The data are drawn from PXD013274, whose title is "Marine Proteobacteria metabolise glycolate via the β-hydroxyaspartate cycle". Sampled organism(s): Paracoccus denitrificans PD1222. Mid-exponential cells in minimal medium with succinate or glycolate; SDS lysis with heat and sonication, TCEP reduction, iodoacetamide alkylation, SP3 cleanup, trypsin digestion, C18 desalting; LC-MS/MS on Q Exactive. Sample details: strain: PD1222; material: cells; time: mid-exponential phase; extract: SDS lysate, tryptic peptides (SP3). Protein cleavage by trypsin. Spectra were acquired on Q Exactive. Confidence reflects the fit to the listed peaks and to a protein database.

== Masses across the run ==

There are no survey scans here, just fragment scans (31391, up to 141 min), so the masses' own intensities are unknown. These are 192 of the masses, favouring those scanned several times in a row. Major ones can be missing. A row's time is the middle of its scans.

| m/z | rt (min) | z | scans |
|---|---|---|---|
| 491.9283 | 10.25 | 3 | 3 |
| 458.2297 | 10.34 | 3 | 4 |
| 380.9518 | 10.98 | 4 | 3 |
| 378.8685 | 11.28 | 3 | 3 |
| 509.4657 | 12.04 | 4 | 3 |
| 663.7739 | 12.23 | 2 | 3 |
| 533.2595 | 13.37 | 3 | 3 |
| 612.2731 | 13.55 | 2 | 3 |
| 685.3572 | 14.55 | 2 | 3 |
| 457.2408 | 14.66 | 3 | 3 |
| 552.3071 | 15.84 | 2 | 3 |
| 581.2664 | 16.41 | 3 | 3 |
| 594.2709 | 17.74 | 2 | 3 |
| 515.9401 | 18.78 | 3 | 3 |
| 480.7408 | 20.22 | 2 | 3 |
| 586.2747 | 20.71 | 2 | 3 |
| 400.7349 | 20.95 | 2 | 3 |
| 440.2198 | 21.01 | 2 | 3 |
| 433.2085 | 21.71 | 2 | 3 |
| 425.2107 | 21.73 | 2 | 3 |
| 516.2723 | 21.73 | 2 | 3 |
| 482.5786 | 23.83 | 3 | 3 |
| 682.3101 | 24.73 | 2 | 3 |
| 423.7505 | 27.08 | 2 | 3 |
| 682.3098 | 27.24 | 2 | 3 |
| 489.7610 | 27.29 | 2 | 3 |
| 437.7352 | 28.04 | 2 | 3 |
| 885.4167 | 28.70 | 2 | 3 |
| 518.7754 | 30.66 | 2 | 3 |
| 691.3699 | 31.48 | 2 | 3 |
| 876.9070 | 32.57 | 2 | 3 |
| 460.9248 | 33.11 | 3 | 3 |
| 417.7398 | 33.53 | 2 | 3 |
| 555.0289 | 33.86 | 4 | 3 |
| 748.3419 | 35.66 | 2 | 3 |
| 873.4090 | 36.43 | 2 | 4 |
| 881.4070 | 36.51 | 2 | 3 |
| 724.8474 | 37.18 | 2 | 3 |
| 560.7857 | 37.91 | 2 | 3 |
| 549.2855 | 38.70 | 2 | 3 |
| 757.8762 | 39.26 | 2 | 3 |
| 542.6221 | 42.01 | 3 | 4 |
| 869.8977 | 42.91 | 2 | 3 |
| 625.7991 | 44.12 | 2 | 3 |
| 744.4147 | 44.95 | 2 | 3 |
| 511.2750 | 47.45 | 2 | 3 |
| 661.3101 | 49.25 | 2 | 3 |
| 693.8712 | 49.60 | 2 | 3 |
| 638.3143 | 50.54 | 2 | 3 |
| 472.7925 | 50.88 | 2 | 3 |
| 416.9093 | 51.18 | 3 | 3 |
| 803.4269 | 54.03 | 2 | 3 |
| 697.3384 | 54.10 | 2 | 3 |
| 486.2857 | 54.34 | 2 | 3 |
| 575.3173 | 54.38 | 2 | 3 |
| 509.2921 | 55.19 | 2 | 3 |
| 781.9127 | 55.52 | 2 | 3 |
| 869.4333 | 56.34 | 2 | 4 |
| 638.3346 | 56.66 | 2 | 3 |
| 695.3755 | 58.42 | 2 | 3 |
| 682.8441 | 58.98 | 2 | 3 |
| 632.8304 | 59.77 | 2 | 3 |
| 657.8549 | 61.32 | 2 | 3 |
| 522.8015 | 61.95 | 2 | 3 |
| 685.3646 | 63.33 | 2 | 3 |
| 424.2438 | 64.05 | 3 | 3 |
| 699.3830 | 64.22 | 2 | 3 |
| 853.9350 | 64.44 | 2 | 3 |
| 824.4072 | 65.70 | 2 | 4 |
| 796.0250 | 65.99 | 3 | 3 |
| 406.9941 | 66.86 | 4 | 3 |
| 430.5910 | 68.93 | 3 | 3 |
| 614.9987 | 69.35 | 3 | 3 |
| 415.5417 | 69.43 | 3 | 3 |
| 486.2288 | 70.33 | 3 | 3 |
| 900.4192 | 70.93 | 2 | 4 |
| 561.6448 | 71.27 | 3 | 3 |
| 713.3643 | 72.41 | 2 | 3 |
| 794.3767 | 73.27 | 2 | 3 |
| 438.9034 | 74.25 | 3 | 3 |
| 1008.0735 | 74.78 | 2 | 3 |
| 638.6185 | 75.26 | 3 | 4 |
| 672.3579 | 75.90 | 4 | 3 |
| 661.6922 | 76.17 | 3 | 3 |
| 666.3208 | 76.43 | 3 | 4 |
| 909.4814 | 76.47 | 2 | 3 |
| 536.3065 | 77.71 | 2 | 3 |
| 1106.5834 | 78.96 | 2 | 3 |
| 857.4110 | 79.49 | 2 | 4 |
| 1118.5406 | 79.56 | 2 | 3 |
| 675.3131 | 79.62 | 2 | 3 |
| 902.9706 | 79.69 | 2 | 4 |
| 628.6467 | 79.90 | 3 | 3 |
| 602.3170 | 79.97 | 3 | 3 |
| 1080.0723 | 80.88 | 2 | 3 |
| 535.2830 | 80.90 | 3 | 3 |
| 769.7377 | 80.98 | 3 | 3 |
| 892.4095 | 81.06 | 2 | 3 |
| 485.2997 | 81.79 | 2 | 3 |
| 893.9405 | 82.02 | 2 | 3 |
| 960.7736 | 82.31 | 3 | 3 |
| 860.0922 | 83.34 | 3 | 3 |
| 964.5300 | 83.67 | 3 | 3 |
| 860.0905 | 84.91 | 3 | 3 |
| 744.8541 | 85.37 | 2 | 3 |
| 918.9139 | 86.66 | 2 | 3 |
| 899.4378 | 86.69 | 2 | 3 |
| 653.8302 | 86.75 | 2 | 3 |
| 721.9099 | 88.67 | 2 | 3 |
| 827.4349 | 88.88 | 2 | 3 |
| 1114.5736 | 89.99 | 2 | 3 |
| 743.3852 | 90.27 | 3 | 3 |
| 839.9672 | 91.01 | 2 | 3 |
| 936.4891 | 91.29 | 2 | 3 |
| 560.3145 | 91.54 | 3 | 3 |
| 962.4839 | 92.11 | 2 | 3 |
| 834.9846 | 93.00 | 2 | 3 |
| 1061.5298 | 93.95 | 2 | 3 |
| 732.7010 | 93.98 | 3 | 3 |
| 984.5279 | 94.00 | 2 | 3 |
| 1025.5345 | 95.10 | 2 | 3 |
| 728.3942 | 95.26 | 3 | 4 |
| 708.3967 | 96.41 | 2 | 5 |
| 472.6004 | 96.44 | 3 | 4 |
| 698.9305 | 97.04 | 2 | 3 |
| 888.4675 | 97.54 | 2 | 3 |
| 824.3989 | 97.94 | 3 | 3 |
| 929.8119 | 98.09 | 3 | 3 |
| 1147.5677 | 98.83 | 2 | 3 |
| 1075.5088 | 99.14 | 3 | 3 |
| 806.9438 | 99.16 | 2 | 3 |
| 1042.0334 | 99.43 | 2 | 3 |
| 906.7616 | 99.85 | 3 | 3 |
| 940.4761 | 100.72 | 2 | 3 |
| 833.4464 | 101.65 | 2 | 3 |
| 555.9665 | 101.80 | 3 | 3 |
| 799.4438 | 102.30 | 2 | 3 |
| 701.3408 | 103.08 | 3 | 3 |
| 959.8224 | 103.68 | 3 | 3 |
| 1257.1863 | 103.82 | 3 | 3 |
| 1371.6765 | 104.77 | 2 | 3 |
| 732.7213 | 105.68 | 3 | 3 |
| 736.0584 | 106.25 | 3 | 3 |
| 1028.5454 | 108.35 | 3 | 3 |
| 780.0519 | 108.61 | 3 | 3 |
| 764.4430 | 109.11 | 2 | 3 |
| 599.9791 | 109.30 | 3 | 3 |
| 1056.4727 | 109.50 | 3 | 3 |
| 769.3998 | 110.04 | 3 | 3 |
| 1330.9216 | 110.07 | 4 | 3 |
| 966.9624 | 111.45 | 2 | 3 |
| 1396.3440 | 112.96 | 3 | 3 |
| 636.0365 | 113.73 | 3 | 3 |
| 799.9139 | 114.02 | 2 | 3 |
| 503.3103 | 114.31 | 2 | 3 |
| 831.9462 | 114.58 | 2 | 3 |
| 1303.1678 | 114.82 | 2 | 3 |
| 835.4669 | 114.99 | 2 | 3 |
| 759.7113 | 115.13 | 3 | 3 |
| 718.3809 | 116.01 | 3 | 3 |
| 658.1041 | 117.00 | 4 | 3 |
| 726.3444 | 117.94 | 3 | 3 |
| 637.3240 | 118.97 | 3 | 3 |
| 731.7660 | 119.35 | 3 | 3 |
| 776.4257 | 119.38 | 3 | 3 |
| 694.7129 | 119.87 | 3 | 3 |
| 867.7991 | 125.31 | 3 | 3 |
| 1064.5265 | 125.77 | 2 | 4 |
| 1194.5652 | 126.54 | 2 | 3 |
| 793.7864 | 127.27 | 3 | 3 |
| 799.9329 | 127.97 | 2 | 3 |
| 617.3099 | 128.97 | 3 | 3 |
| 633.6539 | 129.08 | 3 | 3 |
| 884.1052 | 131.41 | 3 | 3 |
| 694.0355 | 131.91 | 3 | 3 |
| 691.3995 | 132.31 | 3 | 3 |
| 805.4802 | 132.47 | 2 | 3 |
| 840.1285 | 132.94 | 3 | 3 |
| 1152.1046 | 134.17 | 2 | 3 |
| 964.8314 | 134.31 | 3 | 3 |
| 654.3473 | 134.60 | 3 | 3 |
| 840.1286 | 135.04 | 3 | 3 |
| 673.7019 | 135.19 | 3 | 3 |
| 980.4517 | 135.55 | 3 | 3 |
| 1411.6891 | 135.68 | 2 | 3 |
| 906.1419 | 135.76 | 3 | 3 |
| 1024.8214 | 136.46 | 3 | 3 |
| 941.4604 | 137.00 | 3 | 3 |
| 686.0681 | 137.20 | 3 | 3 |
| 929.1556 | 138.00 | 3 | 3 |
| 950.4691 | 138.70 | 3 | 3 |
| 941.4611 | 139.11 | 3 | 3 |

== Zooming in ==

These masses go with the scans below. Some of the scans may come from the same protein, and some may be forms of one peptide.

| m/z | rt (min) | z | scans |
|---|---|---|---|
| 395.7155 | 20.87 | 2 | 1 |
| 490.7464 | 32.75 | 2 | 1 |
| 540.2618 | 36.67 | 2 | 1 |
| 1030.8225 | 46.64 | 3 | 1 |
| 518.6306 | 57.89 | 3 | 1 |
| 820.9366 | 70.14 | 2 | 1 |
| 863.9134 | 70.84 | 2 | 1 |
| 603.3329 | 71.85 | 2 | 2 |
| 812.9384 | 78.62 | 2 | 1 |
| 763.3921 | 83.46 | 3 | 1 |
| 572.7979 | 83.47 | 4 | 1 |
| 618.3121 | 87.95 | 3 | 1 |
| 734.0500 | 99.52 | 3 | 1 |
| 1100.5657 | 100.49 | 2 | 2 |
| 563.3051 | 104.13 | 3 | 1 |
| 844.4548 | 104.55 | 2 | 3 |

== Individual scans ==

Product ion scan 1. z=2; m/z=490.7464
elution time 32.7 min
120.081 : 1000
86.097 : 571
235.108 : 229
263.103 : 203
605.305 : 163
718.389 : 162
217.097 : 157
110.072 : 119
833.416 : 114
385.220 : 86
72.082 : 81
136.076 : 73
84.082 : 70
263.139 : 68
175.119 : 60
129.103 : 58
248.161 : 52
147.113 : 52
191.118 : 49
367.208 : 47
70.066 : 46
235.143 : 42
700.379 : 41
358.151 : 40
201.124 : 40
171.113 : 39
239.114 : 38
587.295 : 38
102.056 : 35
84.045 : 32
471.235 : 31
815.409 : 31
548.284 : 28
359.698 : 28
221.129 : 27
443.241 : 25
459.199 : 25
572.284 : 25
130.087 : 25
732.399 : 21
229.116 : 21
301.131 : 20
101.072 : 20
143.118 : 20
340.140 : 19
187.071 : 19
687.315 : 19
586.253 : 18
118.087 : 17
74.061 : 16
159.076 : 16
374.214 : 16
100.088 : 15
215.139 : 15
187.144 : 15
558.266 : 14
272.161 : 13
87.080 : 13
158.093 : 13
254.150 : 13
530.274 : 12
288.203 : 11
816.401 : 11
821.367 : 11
Assigned peaks: 147.11 is y1 +K, 248.16 is y2 +T, 385.22 is y3 +H, 548.28 is y4 +Y, 605.31 is y5 +G, 718.39 is y6 +L, 359.70 is y6^2+, 833.42 is y7 +D, 263.10 is b2 +FD, 129.10 is y1-18, 130.09 is y1-17, 367.21 is y3-18, 530.27 is y4-18, 587.30 is y5-18, 700.38 is y6-18, 815.41 is y7-18, 235.11 is a2, 143.12 is LG-28 internal, 171.11 is LG internal, 201.12 is DL-28 internal, 229.12 is DL internal, 239.11 is HT internal, 301.13 is YH internal, 358.15 is GYH internal, 459.20 is GYHT internal, 471.24 is LGYH internal, 74.06 is Imm-T, 84.08 is Imm-K-17, 86.10 is Imm-L/I, 110.07 is Imm-H, 120.08 is Imm-F, 136.08 is Imm-Y
Proposed sequence: FDLGYHTK
Confidence in the match: 0.99

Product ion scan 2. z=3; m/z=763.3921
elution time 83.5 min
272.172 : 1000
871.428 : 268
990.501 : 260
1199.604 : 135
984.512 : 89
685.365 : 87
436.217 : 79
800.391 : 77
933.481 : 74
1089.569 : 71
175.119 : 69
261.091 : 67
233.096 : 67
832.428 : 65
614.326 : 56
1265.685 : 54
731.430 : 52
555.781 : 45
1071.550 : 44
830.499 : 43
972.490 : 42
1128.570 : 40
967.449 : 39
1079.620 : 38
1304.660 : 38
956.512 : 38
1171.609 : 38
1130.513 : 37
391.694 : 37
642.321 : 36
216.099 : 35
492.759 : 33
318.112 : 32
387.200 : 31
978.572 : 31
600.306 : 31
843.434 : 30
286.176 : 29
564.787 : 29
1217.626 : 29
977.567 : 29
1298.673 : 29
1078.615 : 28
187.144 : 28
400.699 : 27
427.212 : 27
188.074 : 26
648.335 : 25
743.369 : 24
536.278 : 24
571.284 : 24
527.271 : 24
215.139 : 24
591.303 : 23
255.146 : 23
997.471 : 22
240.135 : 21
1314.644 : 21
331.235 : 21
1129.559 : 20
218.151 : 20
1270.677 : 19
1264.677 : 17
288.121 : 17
Assigned peaks: 175.12 is y1 +R, 272.17 is y2 +P, 387.20 is y3 +D, 614.33 is y5 +NI, 685.37 is y6 +A, 832.43 is y7 +F, 933.48 is y8 +T, 990.50 is y9 +G, 1089.57 is y10 +V, 1217.63 is y12 +GA, 1304.66 is y13 +S, 571.28 is b5, 642.32 is b6 +A, 743.37 is b7 +T, 800.39 is b8 +G, 400.70 is b8^2+, 871.43 is b9 +A, 436.22 is b9^2+, 984.51 is b10 +I, 492.76 is b10^2+, 1071.55 is b11 +S, 536.28 is b11^2+, 1128.57 is b12 +G, 564.79 is b12^2+, 1199.60 is b13 +A, 600.31 is b13^2+, 1298.67 is b14 +V, 255.15 is y2-17, 972.49 is y9-18, 391.69 is b8-18^2+, 427.21 is b9-18^2+, 527.27 is b11-18^2+, 555.78 is b12-18^2+, 591.30 is b13-18^2+, 843.43 is a9, 956.51 is a10, 1171.61 is a13, 1270.68 is a14, 216.10 is SGA internal
Proposed sequence: ARDEVATGAISGAVGTFANIDPR
Confidence in the match: 0.99

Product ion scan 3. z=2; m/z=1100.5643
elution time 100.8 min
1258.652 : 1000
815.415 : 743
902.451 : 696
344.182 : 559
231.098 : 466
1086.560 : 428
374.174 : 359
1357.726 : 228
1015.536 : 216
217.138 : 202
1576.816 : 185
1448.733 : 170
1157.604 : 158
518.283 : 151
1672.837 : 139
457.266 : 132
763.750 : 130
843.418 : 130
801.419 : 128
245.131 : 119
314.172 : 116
Assigned peaks: 518.28 is y4, 815.42 is y7 +PAE, 902.45 is y8 +S, 1015.54 is y9 +L, 1086.56 is y10 +A, 1157.60 is y11 +A, 1258.65 is y12 +T, 1357.73 is y13 +V, 1672.84 is y16 +DAE, 231.10 is b2 +TE, 344.18 is b3 +L, 457.27 is b4 +L, 843.42 is b8, 314.17 is AEI internal
Proposed sequence: TELLADAEVTAALSPAEIEEK
Confidence in the match: 0.99

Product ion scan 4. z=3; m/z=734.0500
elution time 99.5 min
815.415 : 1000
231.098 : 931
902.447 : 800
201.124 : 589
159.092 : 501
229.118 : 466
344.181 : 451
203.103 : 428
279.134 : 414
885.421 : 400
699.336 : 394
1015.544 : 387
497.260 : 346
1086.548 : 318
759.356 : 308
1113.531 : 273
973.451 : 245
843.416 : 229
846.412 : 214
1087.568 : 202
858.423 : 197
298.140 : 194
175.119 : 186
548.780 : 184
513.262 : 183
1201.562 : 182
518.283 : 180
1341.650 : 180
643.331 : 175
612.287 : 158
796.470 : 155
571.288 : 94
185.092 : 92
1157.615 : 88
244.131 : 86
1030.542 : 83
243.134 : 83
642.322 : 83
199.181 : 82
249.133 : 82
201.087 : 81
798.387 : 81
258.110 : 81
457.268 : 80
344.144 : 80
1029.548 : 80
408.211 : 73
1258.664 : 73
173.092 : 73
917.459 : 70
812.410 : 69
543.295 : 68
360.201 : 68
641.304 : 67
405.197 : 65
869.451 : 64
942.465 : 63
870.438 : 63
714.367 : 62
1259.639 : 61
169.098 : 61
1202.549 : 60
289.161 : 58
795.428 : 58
Same neutral mass as scan 3, at another charge. Shared peaks include scan 3's b4, b8, y4, y7, y8, y9, y11 and y12.
Assigned peaks: 405.20 is y3 +EEK, 203.10 is y3^2+, 518.28 is y4 +I, 815.42 is y7 +PAE, 408.21 is y7^2+, 902.45 is y8 +S, 1015.54 is y9 +L, 1157.62 is y11 +AA, 1258.66 is y12 +T, 231.10 is b2 +TE, 344.18 is b3 +L, 457.27 is b4 +L, 643.33 is b6 +AD, 714.37 is b7 +A, 843.42 is b8 +E, 942.47 is b9 +V, 798.39 is y7-17, 885.42 is y8-17, 169.10 is PA internal, 173.09 is TA internal, 185.09 is SP internal, 201.09 is AE internal, 201.12 is VT internal, 229.12 is EV internal, 243.13 is EL internal, 244.13 is TAA internal, 258.11 is ADA internal, 298.14 is PAE internal
Proposed sequence: TELLADAEVTAALSPAEIEEK
Confidence in the match: 0.90

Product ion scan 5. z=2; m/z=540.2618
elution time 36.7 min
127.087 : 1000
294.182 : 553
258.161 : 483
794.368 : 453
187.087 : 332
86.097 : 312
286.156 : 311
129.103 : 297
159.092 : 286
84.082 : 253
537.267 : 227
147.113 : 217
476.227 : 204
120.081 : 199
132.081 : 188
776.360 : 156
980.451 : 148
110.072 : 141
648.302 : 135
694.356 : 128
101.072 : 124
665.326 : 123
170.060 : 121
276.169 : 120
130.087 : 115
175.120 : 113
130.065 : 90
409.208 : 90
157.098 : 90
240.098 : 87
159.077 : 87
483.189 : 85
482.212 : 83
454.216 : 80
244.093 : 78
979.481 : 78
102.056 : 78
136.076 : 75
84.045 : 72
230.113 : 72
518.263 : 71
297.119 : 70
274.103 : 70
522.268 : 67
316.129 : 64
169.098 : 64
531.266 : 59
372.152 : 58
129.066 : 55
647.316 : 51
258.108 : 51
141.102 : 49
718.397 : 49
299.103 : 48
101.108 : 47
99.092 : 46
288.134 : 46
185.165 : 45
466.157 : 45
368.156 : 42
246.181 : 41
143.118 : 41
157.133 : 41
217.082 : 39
Assigned peaks: 147.11 is y1 +K, 294.18 is y2 +F, 409.21 is y3 +D, 537.27 is y5 +GA, 665.33 is y6 +Q, 794.37 is y7 +E, 980.45 is y8 +W, 286.16 is b2 +VW, 129.10 is y1-18, 130.09 is y1-17, 276.17 is y2-18, 647.32 is y6-18, 648.30 is y6-17, 776.36 is y7-18, 482.21 is y8-17^2+, 258.16 is a2, 129.07 is GA internal, 230.11 is EQ-28 internal, 240.10 is EQ-18 internal, 244.09 is GAD internal, 258.11 is EQ internal, 288.13 is WE-28 internal, 316.13 is WE internal, 372.15 is QGAD internal, 84.05 is Imm-E-18, 84.08 is Imm-K-17, 101.07 is Imm-Q, 101.11 is Imm-K, 102.06 is Imm-E, 120.08 is Imm-F, 159.09 is Imm-W
Proposed sequence: VWEQGADFK
Confidence in the match: 0.99

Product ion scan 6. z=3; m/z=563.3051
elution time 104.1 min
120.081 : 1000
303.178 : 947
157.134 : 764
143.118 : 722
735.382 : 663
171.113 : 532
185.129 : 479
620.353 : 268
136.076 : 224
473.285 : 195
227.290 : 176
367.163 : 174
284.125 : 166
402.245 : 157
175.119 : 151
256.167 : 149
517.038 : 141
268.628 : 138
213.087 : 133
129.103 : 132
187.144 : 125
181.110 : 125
Assigned peaks: 175.12 is y1 +R, 402.25 is y3 +LN, 473.29 is y4 +A, 620.35 is y5 +F, 735.38 is y6 +D, 171.11 is b2 +GI, 143.12 is a2, 157.13 is IA-28 internal, 185.13 is IA internal, 213.09 is PD internal, 284.13 is APD internal, 120.08 is Imm-F
Proposed sequence: GIAPDATITLDFALNR
Confidence in the match: 0.90

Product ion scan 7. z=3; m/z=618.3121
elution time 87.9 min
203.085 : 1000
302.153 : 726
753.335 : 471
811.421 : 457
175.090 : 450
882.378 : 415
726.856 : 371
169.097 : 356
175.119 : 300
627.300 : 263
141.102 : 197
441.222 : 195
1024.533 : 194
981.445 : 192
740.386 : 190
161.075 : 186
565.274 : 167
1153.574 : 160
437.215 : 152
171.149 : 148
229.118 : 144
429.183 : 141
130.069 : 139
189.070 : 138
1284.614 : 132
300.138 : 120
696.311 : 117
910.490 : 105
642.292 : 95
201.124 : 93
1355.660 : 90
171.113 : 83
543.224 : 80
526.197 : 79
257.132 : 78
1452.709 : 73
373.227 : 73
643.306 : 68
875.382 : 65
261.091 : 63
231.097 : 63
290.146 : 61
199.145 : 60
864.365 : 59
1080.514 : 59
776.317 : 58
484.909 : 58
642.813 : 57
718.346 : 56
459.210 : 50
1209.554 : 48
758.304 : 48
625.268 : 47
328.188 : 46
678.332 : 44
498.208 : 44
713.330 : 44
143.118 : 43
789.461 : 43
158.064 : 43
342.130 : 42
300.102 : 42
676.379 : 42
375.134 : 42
Assigned peaks: 175.12 is y1 +R, 441.22 is y3 +HE, 627.30 is y4 +W, 740.39 is y5 +L, 811.42 is y6 +A, 910.49 is y7 +V, 1024.53 is y8 +N, 1153.57 is y9 +E, 1284.61 is y10 +M, 642.81 is y10^2+, 1355.66 is y11 +A, 678.33 is y11^2+, 1452.71 is y12 +P, 726.86 is y12^2+, 203.09 is b2 +MA, 302.15 is b3 +V, 718.35 is y12-17^2+, 175.09 is a2, 141.10 is PA-28 internal, 143.12 is AV-28 internal, 169.10 is PA internal, 171.11 is AV internal, 171.15 is VV-28 internal, 199.15 is VV internal, 261.09 is ME internal, 300.14 is PAM internal, 375.13 is MEN internal, 429.18 is PAME internal, 543.22 is PAMEN internal, 642.29 is PAMENV internal
Proposed sequence: MAVVPAMENVALWHER
Confidence in the match: 0.99
Probable co-eluting peptide: GMETEVEVVEGMQFDR (3+, m/z 619.28): 189.07 is b2, 290.15 is y2, 437.22 is y3, 565.27 is y4, 696.31 is y5, 753.34 is y6, 776.32 is b7, 875.38 is b8, 882.38 is y7, 981.45 is y8, 1080.51 is y9, 1209.55 is y10

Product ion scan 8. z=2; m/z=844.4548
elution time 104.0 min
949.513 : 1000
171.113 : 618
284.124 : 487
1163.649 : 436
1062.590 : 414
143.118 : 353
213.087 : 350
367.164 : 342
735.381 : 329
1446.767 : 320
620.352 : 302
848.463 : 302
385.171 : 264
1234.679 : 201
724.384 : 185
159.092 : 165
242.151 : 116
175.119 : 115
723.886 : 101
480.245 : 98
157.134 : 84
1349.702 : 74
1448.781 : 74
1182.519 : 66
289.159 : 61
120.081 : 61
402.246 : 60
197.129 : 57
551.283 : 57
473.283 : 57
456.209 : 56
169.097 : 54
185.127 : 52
The same neutral mass as scan 6, at another charge and at about the same time. Recurring here: that scan's b2, y1, y3, y4, y5 and y6.
Assigned peaks: 175.12 is y1 +R, 289.16 is y2 +N, 402.25 is y3 +L, 473.28 is y4 +A, 620.35 is y5 +F, 735.38 is y6 +D, 848.46 is y7 +L, 949.51 is y8 +T, 1062.59 is y9 +I, 1163.65 is y10 +T, 1234.68 is y11 +A, 1349.70 is y12 +D, 1446.77 is y13 +P, 723.89 is y13^2+, 171.11 is b2 +GI, 242.15 is b3 +A, 143.12 is a2, 157.13 is IA-28 internal, 169.10 is AP internal, 185.13 is IA internal, 213.09 is PD internal, 284.12 is APD internal, 385.17 is PDAT internal, 120.08 is Imm-F
Proposed sequence: GIAPDATITLDFALNR
Confidence in the match: 0.99

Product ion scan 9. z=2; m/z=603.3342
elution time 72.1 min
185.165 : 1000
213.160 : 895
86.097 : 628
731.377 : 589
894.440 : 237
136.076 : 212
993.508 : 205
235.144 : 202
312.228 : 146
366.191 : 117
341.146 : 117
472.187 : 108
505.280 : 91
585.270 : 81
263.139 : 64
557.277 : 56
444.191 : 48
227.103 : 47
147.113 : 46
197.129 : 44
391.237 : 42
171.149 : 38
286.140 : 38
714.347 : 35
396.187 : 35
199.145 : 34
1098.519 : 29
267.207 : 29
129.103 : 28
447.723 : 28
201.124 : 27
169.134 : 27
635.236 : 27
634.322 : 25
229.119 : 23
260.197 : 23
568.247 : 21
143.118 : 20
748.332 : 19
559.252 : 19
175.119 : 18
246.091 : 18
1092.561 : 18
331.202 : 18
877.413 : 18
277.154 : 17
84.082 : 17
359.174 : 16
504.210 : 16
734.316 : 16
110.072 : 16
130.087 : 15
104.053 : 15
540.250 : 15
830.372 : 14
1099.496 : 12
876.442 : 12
Assigned peaks: 147.11 is y1 +K, 260.20 is y2 +L, 391.24 is y3 +M, 505.28 is y4 +N, 634.32 is y5 +E, 731.38 is y6 +P, 366.19 is y6^2+, 894.44 is y7 +Y, 447.72 is y7^2+, 993.51 is y8 +V, 213.16 is b2 +LV, 312.23 is b3 +V, 129.10 is y1-18, 130.09 is y1-17, 714.35 is y6-17, 877.41 is y7-17, 185.17 is a2, 171.15 is VV-28 internal, 199.15 is VV internal, 227.10 is PE internal, 235.14 is VY-28 internal, 246.09 is NM internal, 263.14 is VY internal, 341.15 is PEN internal, 359.17 is NML internal, 472.19 is PENM internal, 504.21 is YPEN internal, 585.27 is PENML internal, 84.08 is Imm-K-17, 86.10 is Imm-L/I, 104.05 is Imm-M, 136.08 is Imm-Y
Proposed sequence: LVVYPENMLK
Confidence in the match: 0.99

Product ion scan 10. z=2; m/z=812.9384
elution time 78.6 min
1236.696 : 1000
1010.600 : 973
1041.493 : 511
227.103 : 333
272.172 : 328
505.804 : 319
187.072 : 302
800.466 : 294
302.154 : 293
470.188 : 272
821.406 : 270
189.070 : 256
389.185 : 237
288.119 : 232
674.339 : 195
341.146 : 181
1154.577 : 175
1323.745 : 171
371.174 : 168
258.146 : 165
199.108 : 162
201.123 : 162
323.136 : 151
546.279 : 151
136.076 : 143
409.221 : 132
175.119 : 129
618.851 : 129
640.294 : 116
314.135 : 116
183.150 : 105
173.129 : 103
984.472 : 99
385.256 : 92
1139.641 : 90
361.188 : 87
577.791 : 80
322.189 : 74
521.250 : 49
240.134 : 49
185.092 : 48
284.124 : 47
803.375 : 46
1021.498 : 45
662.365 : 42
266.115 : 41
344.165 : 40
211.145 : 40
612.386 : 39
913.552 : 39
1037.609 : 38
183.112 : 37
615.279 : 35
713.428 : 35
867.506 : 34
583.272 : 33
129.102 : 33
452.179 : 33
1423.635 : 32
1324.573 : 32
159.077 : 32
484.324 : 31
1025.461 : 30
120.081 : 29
Assigned peaks: 175.12 is y1 +R, 272.17 is y2 +P, 385.26 is y3 +I, 484.32 is y4 +V, 612.39 is y5 +Q, 713.43 is y6 +T, 800.47 is y7 +S, 913.55 is y8 +I, 1010.60 is y9 +P, 505.80 is y9^2+, 1139.64 is y10 +E, 1236.70 is y11 +P, 618.85 is y11^2+, 662.37 is y12^2+ +S, 189.07 is b2 +MG, 302.15 is b3 +L, 389.19 is b4 +S, 615.28 is b6 +PE, 371.17 is b4-18, 361.19 is a4, 173.13 is LS-28 internal, 183.11 is LS-18 internal, 183.15 is PI-28 internal, 185.09 is SP internal, 199.11 is PE-28 internal, 201.12 is LS internal, 211.15 is PI internal, 227.10 is PE internal, 240.13 is GLS-18 internal, 258.15 is GLS internal, 314.14 is SPE internal
Proposed sequence: MGLSPEPISTQVIPR
Confidence in the match: 0.99

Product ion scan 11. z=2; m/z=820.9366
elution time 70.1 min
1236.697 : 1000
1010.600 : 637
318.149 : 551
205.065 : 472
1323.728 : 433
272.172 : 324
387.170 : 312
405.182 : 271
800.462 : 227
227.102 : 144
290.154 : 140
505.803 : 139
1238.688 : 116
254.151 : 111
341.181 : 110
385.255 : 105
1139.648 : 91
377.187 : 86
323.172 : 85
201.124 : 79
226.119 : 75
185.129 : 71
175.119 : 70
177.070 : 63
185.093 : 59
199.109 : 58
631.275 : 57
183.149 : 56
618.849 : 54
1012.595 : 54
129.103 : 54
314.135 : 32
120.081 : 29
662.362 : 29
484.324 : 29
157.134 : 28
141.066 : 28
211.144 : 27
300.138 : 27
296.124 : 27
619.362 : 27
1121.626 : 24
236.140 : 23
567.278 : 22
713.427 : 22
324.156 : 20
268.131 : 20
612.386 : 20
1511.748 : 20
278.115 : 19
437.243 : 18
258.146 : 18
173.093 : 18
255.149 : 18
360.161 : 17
Compared with scan 10, this peptide measures about 16.00 Da heavier. The peaks in common include scan 10's y6, y7, y9, y9^2+, y10, y11, y11^2+ and y12^2+. Shifted by that mass: scan 10's b2 to 205.07, b3 to 318.15, b4 to 405.18, b6 to 631.28.
Assigned peaks: 175.12 is y1 +R, 272.17 is y2 +P, 385.26 is y3 +I, 484.32 is y4 +V, 612.39 is y5 +Q, 713.43 is y6 +T, 800.46 is y7 +S, 1010.60 is y9 +PI, 505.80 is y9^2+, 1139.65 is y10 +E, 1236.70 is y11 +P, 618.85 is y11^2+, 1323.73 is y12 +S, 662.36 is y12^2+, 205.07 is b2 +M[+15.9949]G, 318.15 is b3 +L, 405.18 is b4 +S, 631.28 is b6 +PE, 1121.63 is y10-18, 141.07 is b2-64, 254.15 is b3-64, 300.14 is b3-18, 341.18 is b4-64, 387.17 is b4-18, 567.28 is b6-64, 177.07 is a2, 290.15 is a3, 377.19 is a4, 183.15 is PI-28 internal, 185.09 is SP internal, 199.11 is PE-28 internal, 201.12 is LS internal, 211.14 is PI internal, 227.10 is PE internal, 258.15 is GLS internal, 296.12 is SPE-18 internal, 314.14 is SPE internal, 324.16 is PEP internal, 437.24 is PEPI internal
Proposed sequence: M[+15.9949]GLSPEPISTQVIPR
Confidence in the match: 0.99

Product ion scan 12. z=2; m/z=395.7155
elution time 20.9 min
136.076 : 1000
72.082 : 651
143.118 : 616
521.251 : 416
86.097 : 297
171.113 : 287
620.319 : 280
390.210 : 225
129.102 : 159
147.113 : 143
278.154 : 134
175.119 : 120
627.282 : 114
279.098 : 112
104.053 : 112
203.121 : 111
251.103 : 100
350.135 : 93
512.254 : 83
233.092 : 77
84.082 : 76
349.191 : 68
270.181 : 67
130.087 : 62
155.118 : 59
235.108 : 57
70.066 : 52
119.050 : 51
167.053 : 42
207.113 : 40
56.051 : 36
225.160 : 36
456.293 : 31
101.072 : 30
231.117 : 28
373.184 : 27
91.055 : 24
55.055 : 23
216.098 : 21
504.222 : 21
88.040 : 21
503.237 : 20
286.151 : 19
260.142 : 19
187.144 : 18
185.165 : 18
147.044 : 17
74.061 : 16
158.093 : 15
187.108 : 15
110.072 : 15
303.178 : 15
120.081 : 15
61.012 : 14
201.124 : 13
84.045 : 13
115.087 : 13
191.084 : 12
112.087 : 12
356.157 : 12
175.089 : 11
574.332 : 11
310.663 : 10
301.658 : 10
Assigned peaks: 175.12 is y1 +R, 303.18 is y2 +Q, 390.21 is y3 +S, 521.25 is y4 +M, 620.32 is y5 +V, 310.66 is y5^2+, 171.11 is b2 +GL, 270.18 is b3 +V, 158.09 is y1-17, 286.15 is y2-17, 373.18 is y3-17, 503.24 is y4-18, 504.22 is y4-17, 301.66 is y5-18^2+, 143.12 is a2, 203.12 is VM-28 internal, 216.10 is SQ internal, 231.12 is VM internal, 72.08 is Imm-V, 84.05 is Imm-Q-17, 86.10 is Imm-L/I, 101.07 is Imm-Q, 104.05 is Imm-M, 112.09 is Imm-R-17
Proposed sequence: GLVMSQR
Confidence in the match: 0.99

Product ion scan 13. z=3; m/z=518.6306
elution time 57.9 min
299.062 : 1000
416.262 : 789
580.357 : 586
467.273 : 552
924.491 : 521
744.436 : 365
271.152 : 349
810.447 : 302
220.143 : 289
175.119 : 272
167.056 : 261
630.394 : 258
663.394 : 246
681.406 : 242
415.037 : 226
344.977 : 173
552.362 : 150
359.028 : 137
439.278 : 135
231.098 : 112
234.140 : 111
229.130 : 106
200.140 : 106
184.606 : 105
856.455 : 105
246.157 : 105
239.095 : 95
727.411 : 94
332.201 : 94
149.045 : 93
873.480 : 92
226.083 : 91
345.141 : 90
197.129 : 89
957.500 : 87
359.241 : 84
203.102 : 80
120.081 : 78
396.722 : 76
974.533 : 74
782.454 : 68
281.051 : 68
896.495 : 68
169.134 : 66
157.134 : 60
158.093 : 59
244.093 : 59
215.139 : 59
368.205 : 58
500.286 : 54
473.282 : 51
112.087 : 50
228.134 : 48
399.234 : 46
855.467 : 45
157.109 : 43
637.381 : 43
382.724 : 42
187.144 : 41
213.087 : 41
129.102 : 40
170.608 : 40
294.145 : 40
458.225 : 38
Assigned peaks: 175.12 is y1 +R, 246.16 is y2 +A, 359.24 is y3 +L, 416.26 is y4 +G, 630.39 is y6 +LT, 744.44 is y7 +N, 873.48 is y8 +E, 974.53 is y9 +T, 271.15 is b2 +RN, 368.21 is b3 +P, 184.61 is b3^2+, 467.27 is b4 +V, 234.14 is b4^2+, 580.36 is b5 +L, 681.41 is b6 +T, 810.45 is b7 +E, 924.49 is b8 +N, 157.11 is y1-18, 158.09 is y1-17, 229.13 is y2-17, 399.23 is y4-17, 500.29 is y5-17, 727.41 is y7-17, 855.47 is y8-18, 856.46 is y8-17, 957.50 is y9-17, 663.39 is b6-18, 332.20 is b6-18^2+, 396.72 is b7-18^2+, 439.28 is a4, 552.36 is a5, 782.45 is a7, 896.50 is a8, 169.13 is PV-28 internal, 187.14 is LT-28 internal, 197.13 is PV internal, 200.14 is NL-28 internal, 203.10 is TE-28 internal, 213.09 is TE-18 internal, 215.14 is LT internal, 226.08 is EN-18 internal, 228.13 is NL internal, 231.10 is TE internal, 244.09 is EN internal, 345.14 is TEN internal, 458.23 is LTEN internal, 112.09 is Imm-R-17
Proposed sequence: RNPVLTENLTGLAR
Confidence in the match: 0.99

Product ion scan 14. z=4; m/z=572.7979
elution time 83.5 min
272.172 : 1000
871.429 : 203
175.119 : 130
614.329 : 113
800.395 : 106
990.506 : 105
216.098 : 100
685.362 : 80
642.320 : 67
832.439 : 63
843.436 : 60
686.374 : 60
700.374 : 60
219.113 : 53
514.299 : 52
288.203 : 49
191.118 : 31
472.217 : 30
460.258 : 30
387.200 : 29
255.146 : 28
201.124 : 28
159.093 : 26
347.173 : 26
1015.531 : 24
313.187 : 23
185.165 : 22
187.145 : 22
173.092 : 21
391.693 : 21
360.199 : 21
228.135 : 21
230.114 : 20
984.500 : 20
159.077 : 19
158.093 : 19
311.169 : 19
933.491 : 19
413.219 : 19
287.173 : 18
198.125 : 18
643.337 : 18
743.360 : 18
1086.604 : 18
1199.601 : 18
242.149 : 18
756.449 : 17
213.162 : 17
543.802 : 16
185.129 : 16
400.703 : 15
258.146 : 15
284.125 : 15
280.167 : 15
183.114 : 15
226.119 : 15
The same neutral mass as scan 2, at another charge and at about the same time. The peaks in common include scan 2's y1, y2, y3, y5, y6, y7, y8 and y9.
Assigned peaks: 175.12 is y1 +R, 272.17 is y2 +P, 387.20 is y3 +D, 614.33 is y5 +NI, 685.36 is y6 +A, 832.44 is y7 +F, 933.49 is y8 +T, 990.51 is y9 +G, 472.22 is b4, 642.32 is b6 +VA, 743.36 is b7 +T, 800.40 is b8 +G, 400.70 is b8^2+, 871.43 is b9 +A, 984.50 is b10 +I, 1199.60 is b13 +SGA, 158.09 is y1-17, 255.15 is y2-17, 700.37 is y14-18^2+, 391.69 is b8-18^2+, 843.44 is a9, 159.08 is TG internal, 173.09 is AT internal, 183.11 is IS-18 internal, 185.13 is AI internal, 191.12 is FA-28 internal, 201.12 is IS internal, 216.10 is SGA internal, 219.11 is FA internal, 228.14 is NI internal, 230.11 is ATG internal, 242.15 is GAI internal, 258.15 is ISG internal
Proposed sequence: ARDEVATGAISGAVGTFANIDPR
Confidence in the match: 0.99

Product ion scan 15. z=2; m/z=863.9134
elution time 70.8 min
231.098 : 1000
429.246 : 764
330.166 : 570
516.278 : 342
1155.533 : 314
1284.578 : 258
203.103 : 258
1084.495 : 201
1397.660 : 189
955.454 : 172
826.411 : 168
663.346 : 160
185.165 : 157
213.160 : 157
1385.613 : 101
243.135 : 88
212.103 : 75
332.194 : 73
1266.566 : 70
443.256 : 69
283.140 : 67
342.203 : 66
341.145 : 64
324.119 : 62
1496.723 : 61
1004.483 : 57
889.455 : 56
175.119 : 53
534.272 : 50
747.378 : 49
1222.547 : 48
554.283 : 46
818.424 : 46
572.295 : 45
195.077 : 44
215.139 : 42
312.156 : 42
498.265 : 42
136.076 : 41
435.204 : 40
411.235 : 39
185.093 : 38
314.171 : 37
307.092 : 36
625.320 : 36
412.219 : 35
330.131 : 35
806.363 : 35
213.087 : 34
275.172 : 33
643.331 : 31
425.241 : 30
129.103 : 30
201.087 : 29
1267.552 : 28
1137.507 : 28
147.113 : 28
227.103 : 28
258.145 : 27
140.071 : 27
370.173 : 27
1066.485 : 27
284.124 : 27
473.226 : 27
Assigned peaks: 147.11 is y1 +K, 275.17 is y2 +Q, 332.19 is y3 +G, 429.25 is y4 +P, 516.28 is y5 +S, 663.35 is y6 +F, 826.41 is y7 +Y, 955.45 is y8 +E, 1084.50 is y9 +E, 1155.53 is y10 +A, 1284.58 is y11 +E, 1397.66 is y12 +L, 1496.72 is y13 +V, 231.10 is b2 +TE, 330.17 is b3 +V, 572.30 is b5 +LE, 643.33 is b6 +A, 129.10 is y1-18, 258.15 is y2-17, 411.24 is y4-18, 412.22 is y4-17, 498.27 is y5-18, 1066.49 is y9-18, 1266.57 is y11-18, 1267.55 is y11-17, 213.09 is b2-18, 312.16 is b3-18, 425.24 is b4-18, 554.28 is b5-18, 625.32 is b6-18, 203.10 is a2, 185.09 is SP internal, 185.17 is VL-28 internal, 201.09 is EA internal, 213.16 is VL internal, 215.14 is LE-28 internal, 243.14 is LE internal, 283.14 is PGQ internal, 314.17 is LEA internal, 330.13 is EAE internal, 342.20 is EVL internal, 370.17 is SPGQ internal, 136.08 is Imm-Y
Proposed sequence: TEVLEAEEYFSPGQK
Confidence in the match: 0.99

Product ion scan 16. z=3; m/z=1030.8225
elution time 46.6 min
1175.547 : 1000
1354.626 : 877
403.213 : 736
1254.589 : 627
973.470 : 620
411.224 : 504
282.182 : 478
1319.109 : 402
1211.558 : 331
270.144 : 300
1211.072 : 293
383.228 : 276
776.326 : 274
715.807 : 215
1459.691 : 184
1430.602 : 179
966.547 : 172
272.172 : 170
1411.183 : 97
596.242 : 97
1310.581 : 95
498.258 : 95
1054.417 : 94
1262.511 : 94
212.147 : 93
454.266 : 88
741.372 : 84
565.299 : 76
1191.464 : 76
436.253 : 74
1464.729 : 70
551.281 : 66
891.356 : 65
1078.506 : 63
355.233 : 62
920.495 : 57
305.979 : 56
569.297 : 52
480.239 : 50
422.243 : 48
Assigned peaks: 272.17 is y2 +PR, 403.21 is y3 +M, 776.33 is y6 +EED, 891.36 is y7 +D, 1054.42 is y8 +Y, 1191.46 is y9 +H, 596.24 is y9^2+, 1262.51 is y10 +A, 1430.60 is y12 +PA, 715.81 is y12^2+, 1175.55 is y21^2+, 1211.07 is y22^2+ +A, 1254.59 is y23^2+ +S, 1319.11 is y24^2+ +E, 1354.63 is y25^2+ +A, 1411.18 is y26^2+ +I, 1459.69 is y27^2+ +P, 973.47 is y27^3+, 270.14 is b3 +TAP, 383.23 is b4 +I, 454.27 is b5 +A, 741.37 is b8 +ESA, 1310.58 is y24-17^2+, 436.25 is b5-18, 565.30 is b6-18, 355.23 is a4, 282.18 is API internal, 411.22 is PIAE internal, 498.26 is PIAES internal, 569.30 is PIAESA internal
Proposed sequence: TAPIAESAPVSRPQPSAPAAHYDEEDMPR
Confidence in the match: 0.90

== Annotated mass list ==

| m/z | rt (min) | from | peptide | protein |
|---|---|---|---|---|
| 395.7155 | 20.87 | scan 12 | GLVMSQR | Adenylosuccinate lyase (A1BAI3) |
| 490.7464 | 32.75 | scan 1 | FDLGYHTK | Adenylosuccinate lyase (A1BAI3) |
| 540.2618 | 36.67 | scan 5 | VWEQGADFK | Adenylosuccinate lyase (A1BAI3) |
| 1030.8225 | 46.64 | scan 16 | TAPIAESAPVSRPQPSAPAAHYDEEDMPR | - |
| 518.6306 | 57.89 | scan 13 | RNPVLTENLTGLAR | Adenylosuccinate lyase (A1BAI3) |
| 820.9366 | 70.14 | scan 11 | M[+15.9949]GLSPEPISTQVIPR | Adenylosuccinate lyase (A1BAI3) |
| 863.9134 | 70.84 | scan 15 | TEVLEAEEYFSPGQK | Adenylosuccinate lyase (A1BAI3) |
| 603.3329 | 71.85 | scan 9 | LVVYPENMLK | Adenylosuccinate lyase (A1BAI3) |
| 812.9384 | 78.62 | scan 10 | MGLSPEPISTQVIPR | Adenylosuccinate lyase (A1BAI3) |
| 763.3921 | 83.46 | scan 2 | ARDEVATGAISGAVGTFANIDPR | Adenylosuccinate lyase (A1BAI3) |
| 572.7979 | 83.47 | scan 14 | ARDEVATGAISGAVGTFANIDPR | Adenylosuccinate lyase (A1BAI3) |
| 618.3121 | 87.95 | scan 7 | MAVVPAMENVALWHER | Adenylosuccinate lyase (A1BAI3) |
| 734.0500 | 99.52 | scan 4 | TELLADAEVTAALSPAEIEEK | Adenylosuccinate lyase (A1BAI3) |
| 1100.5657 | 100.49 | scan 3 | TELLADAEVTAALSPAEIEEK | Adenylosuccinate lyase (A1BAI3) |
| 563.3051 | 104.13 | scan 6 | GIAPDATITLDFALNR | Adenylosuccinate lyase (A1BAI3) |
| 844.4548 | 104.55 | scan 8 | GIAPDATITLDFALNR | Adenylosuccinate lyase (A1BAI3) |

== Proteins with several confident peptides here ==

- Scans 1, 2, 3, 4, 5, 6, 7, 8, 9, 10, 11, 12, 13, 14 and 15: 11 peptides of Adenylosuccinate lyase (Pden_4463, A1BAI3). These scans cover residues 174-196, 205-219, 249-263, 272-285, 289-304, 314-329, 337-346, 353-359 and 385-422 of its 438 residues.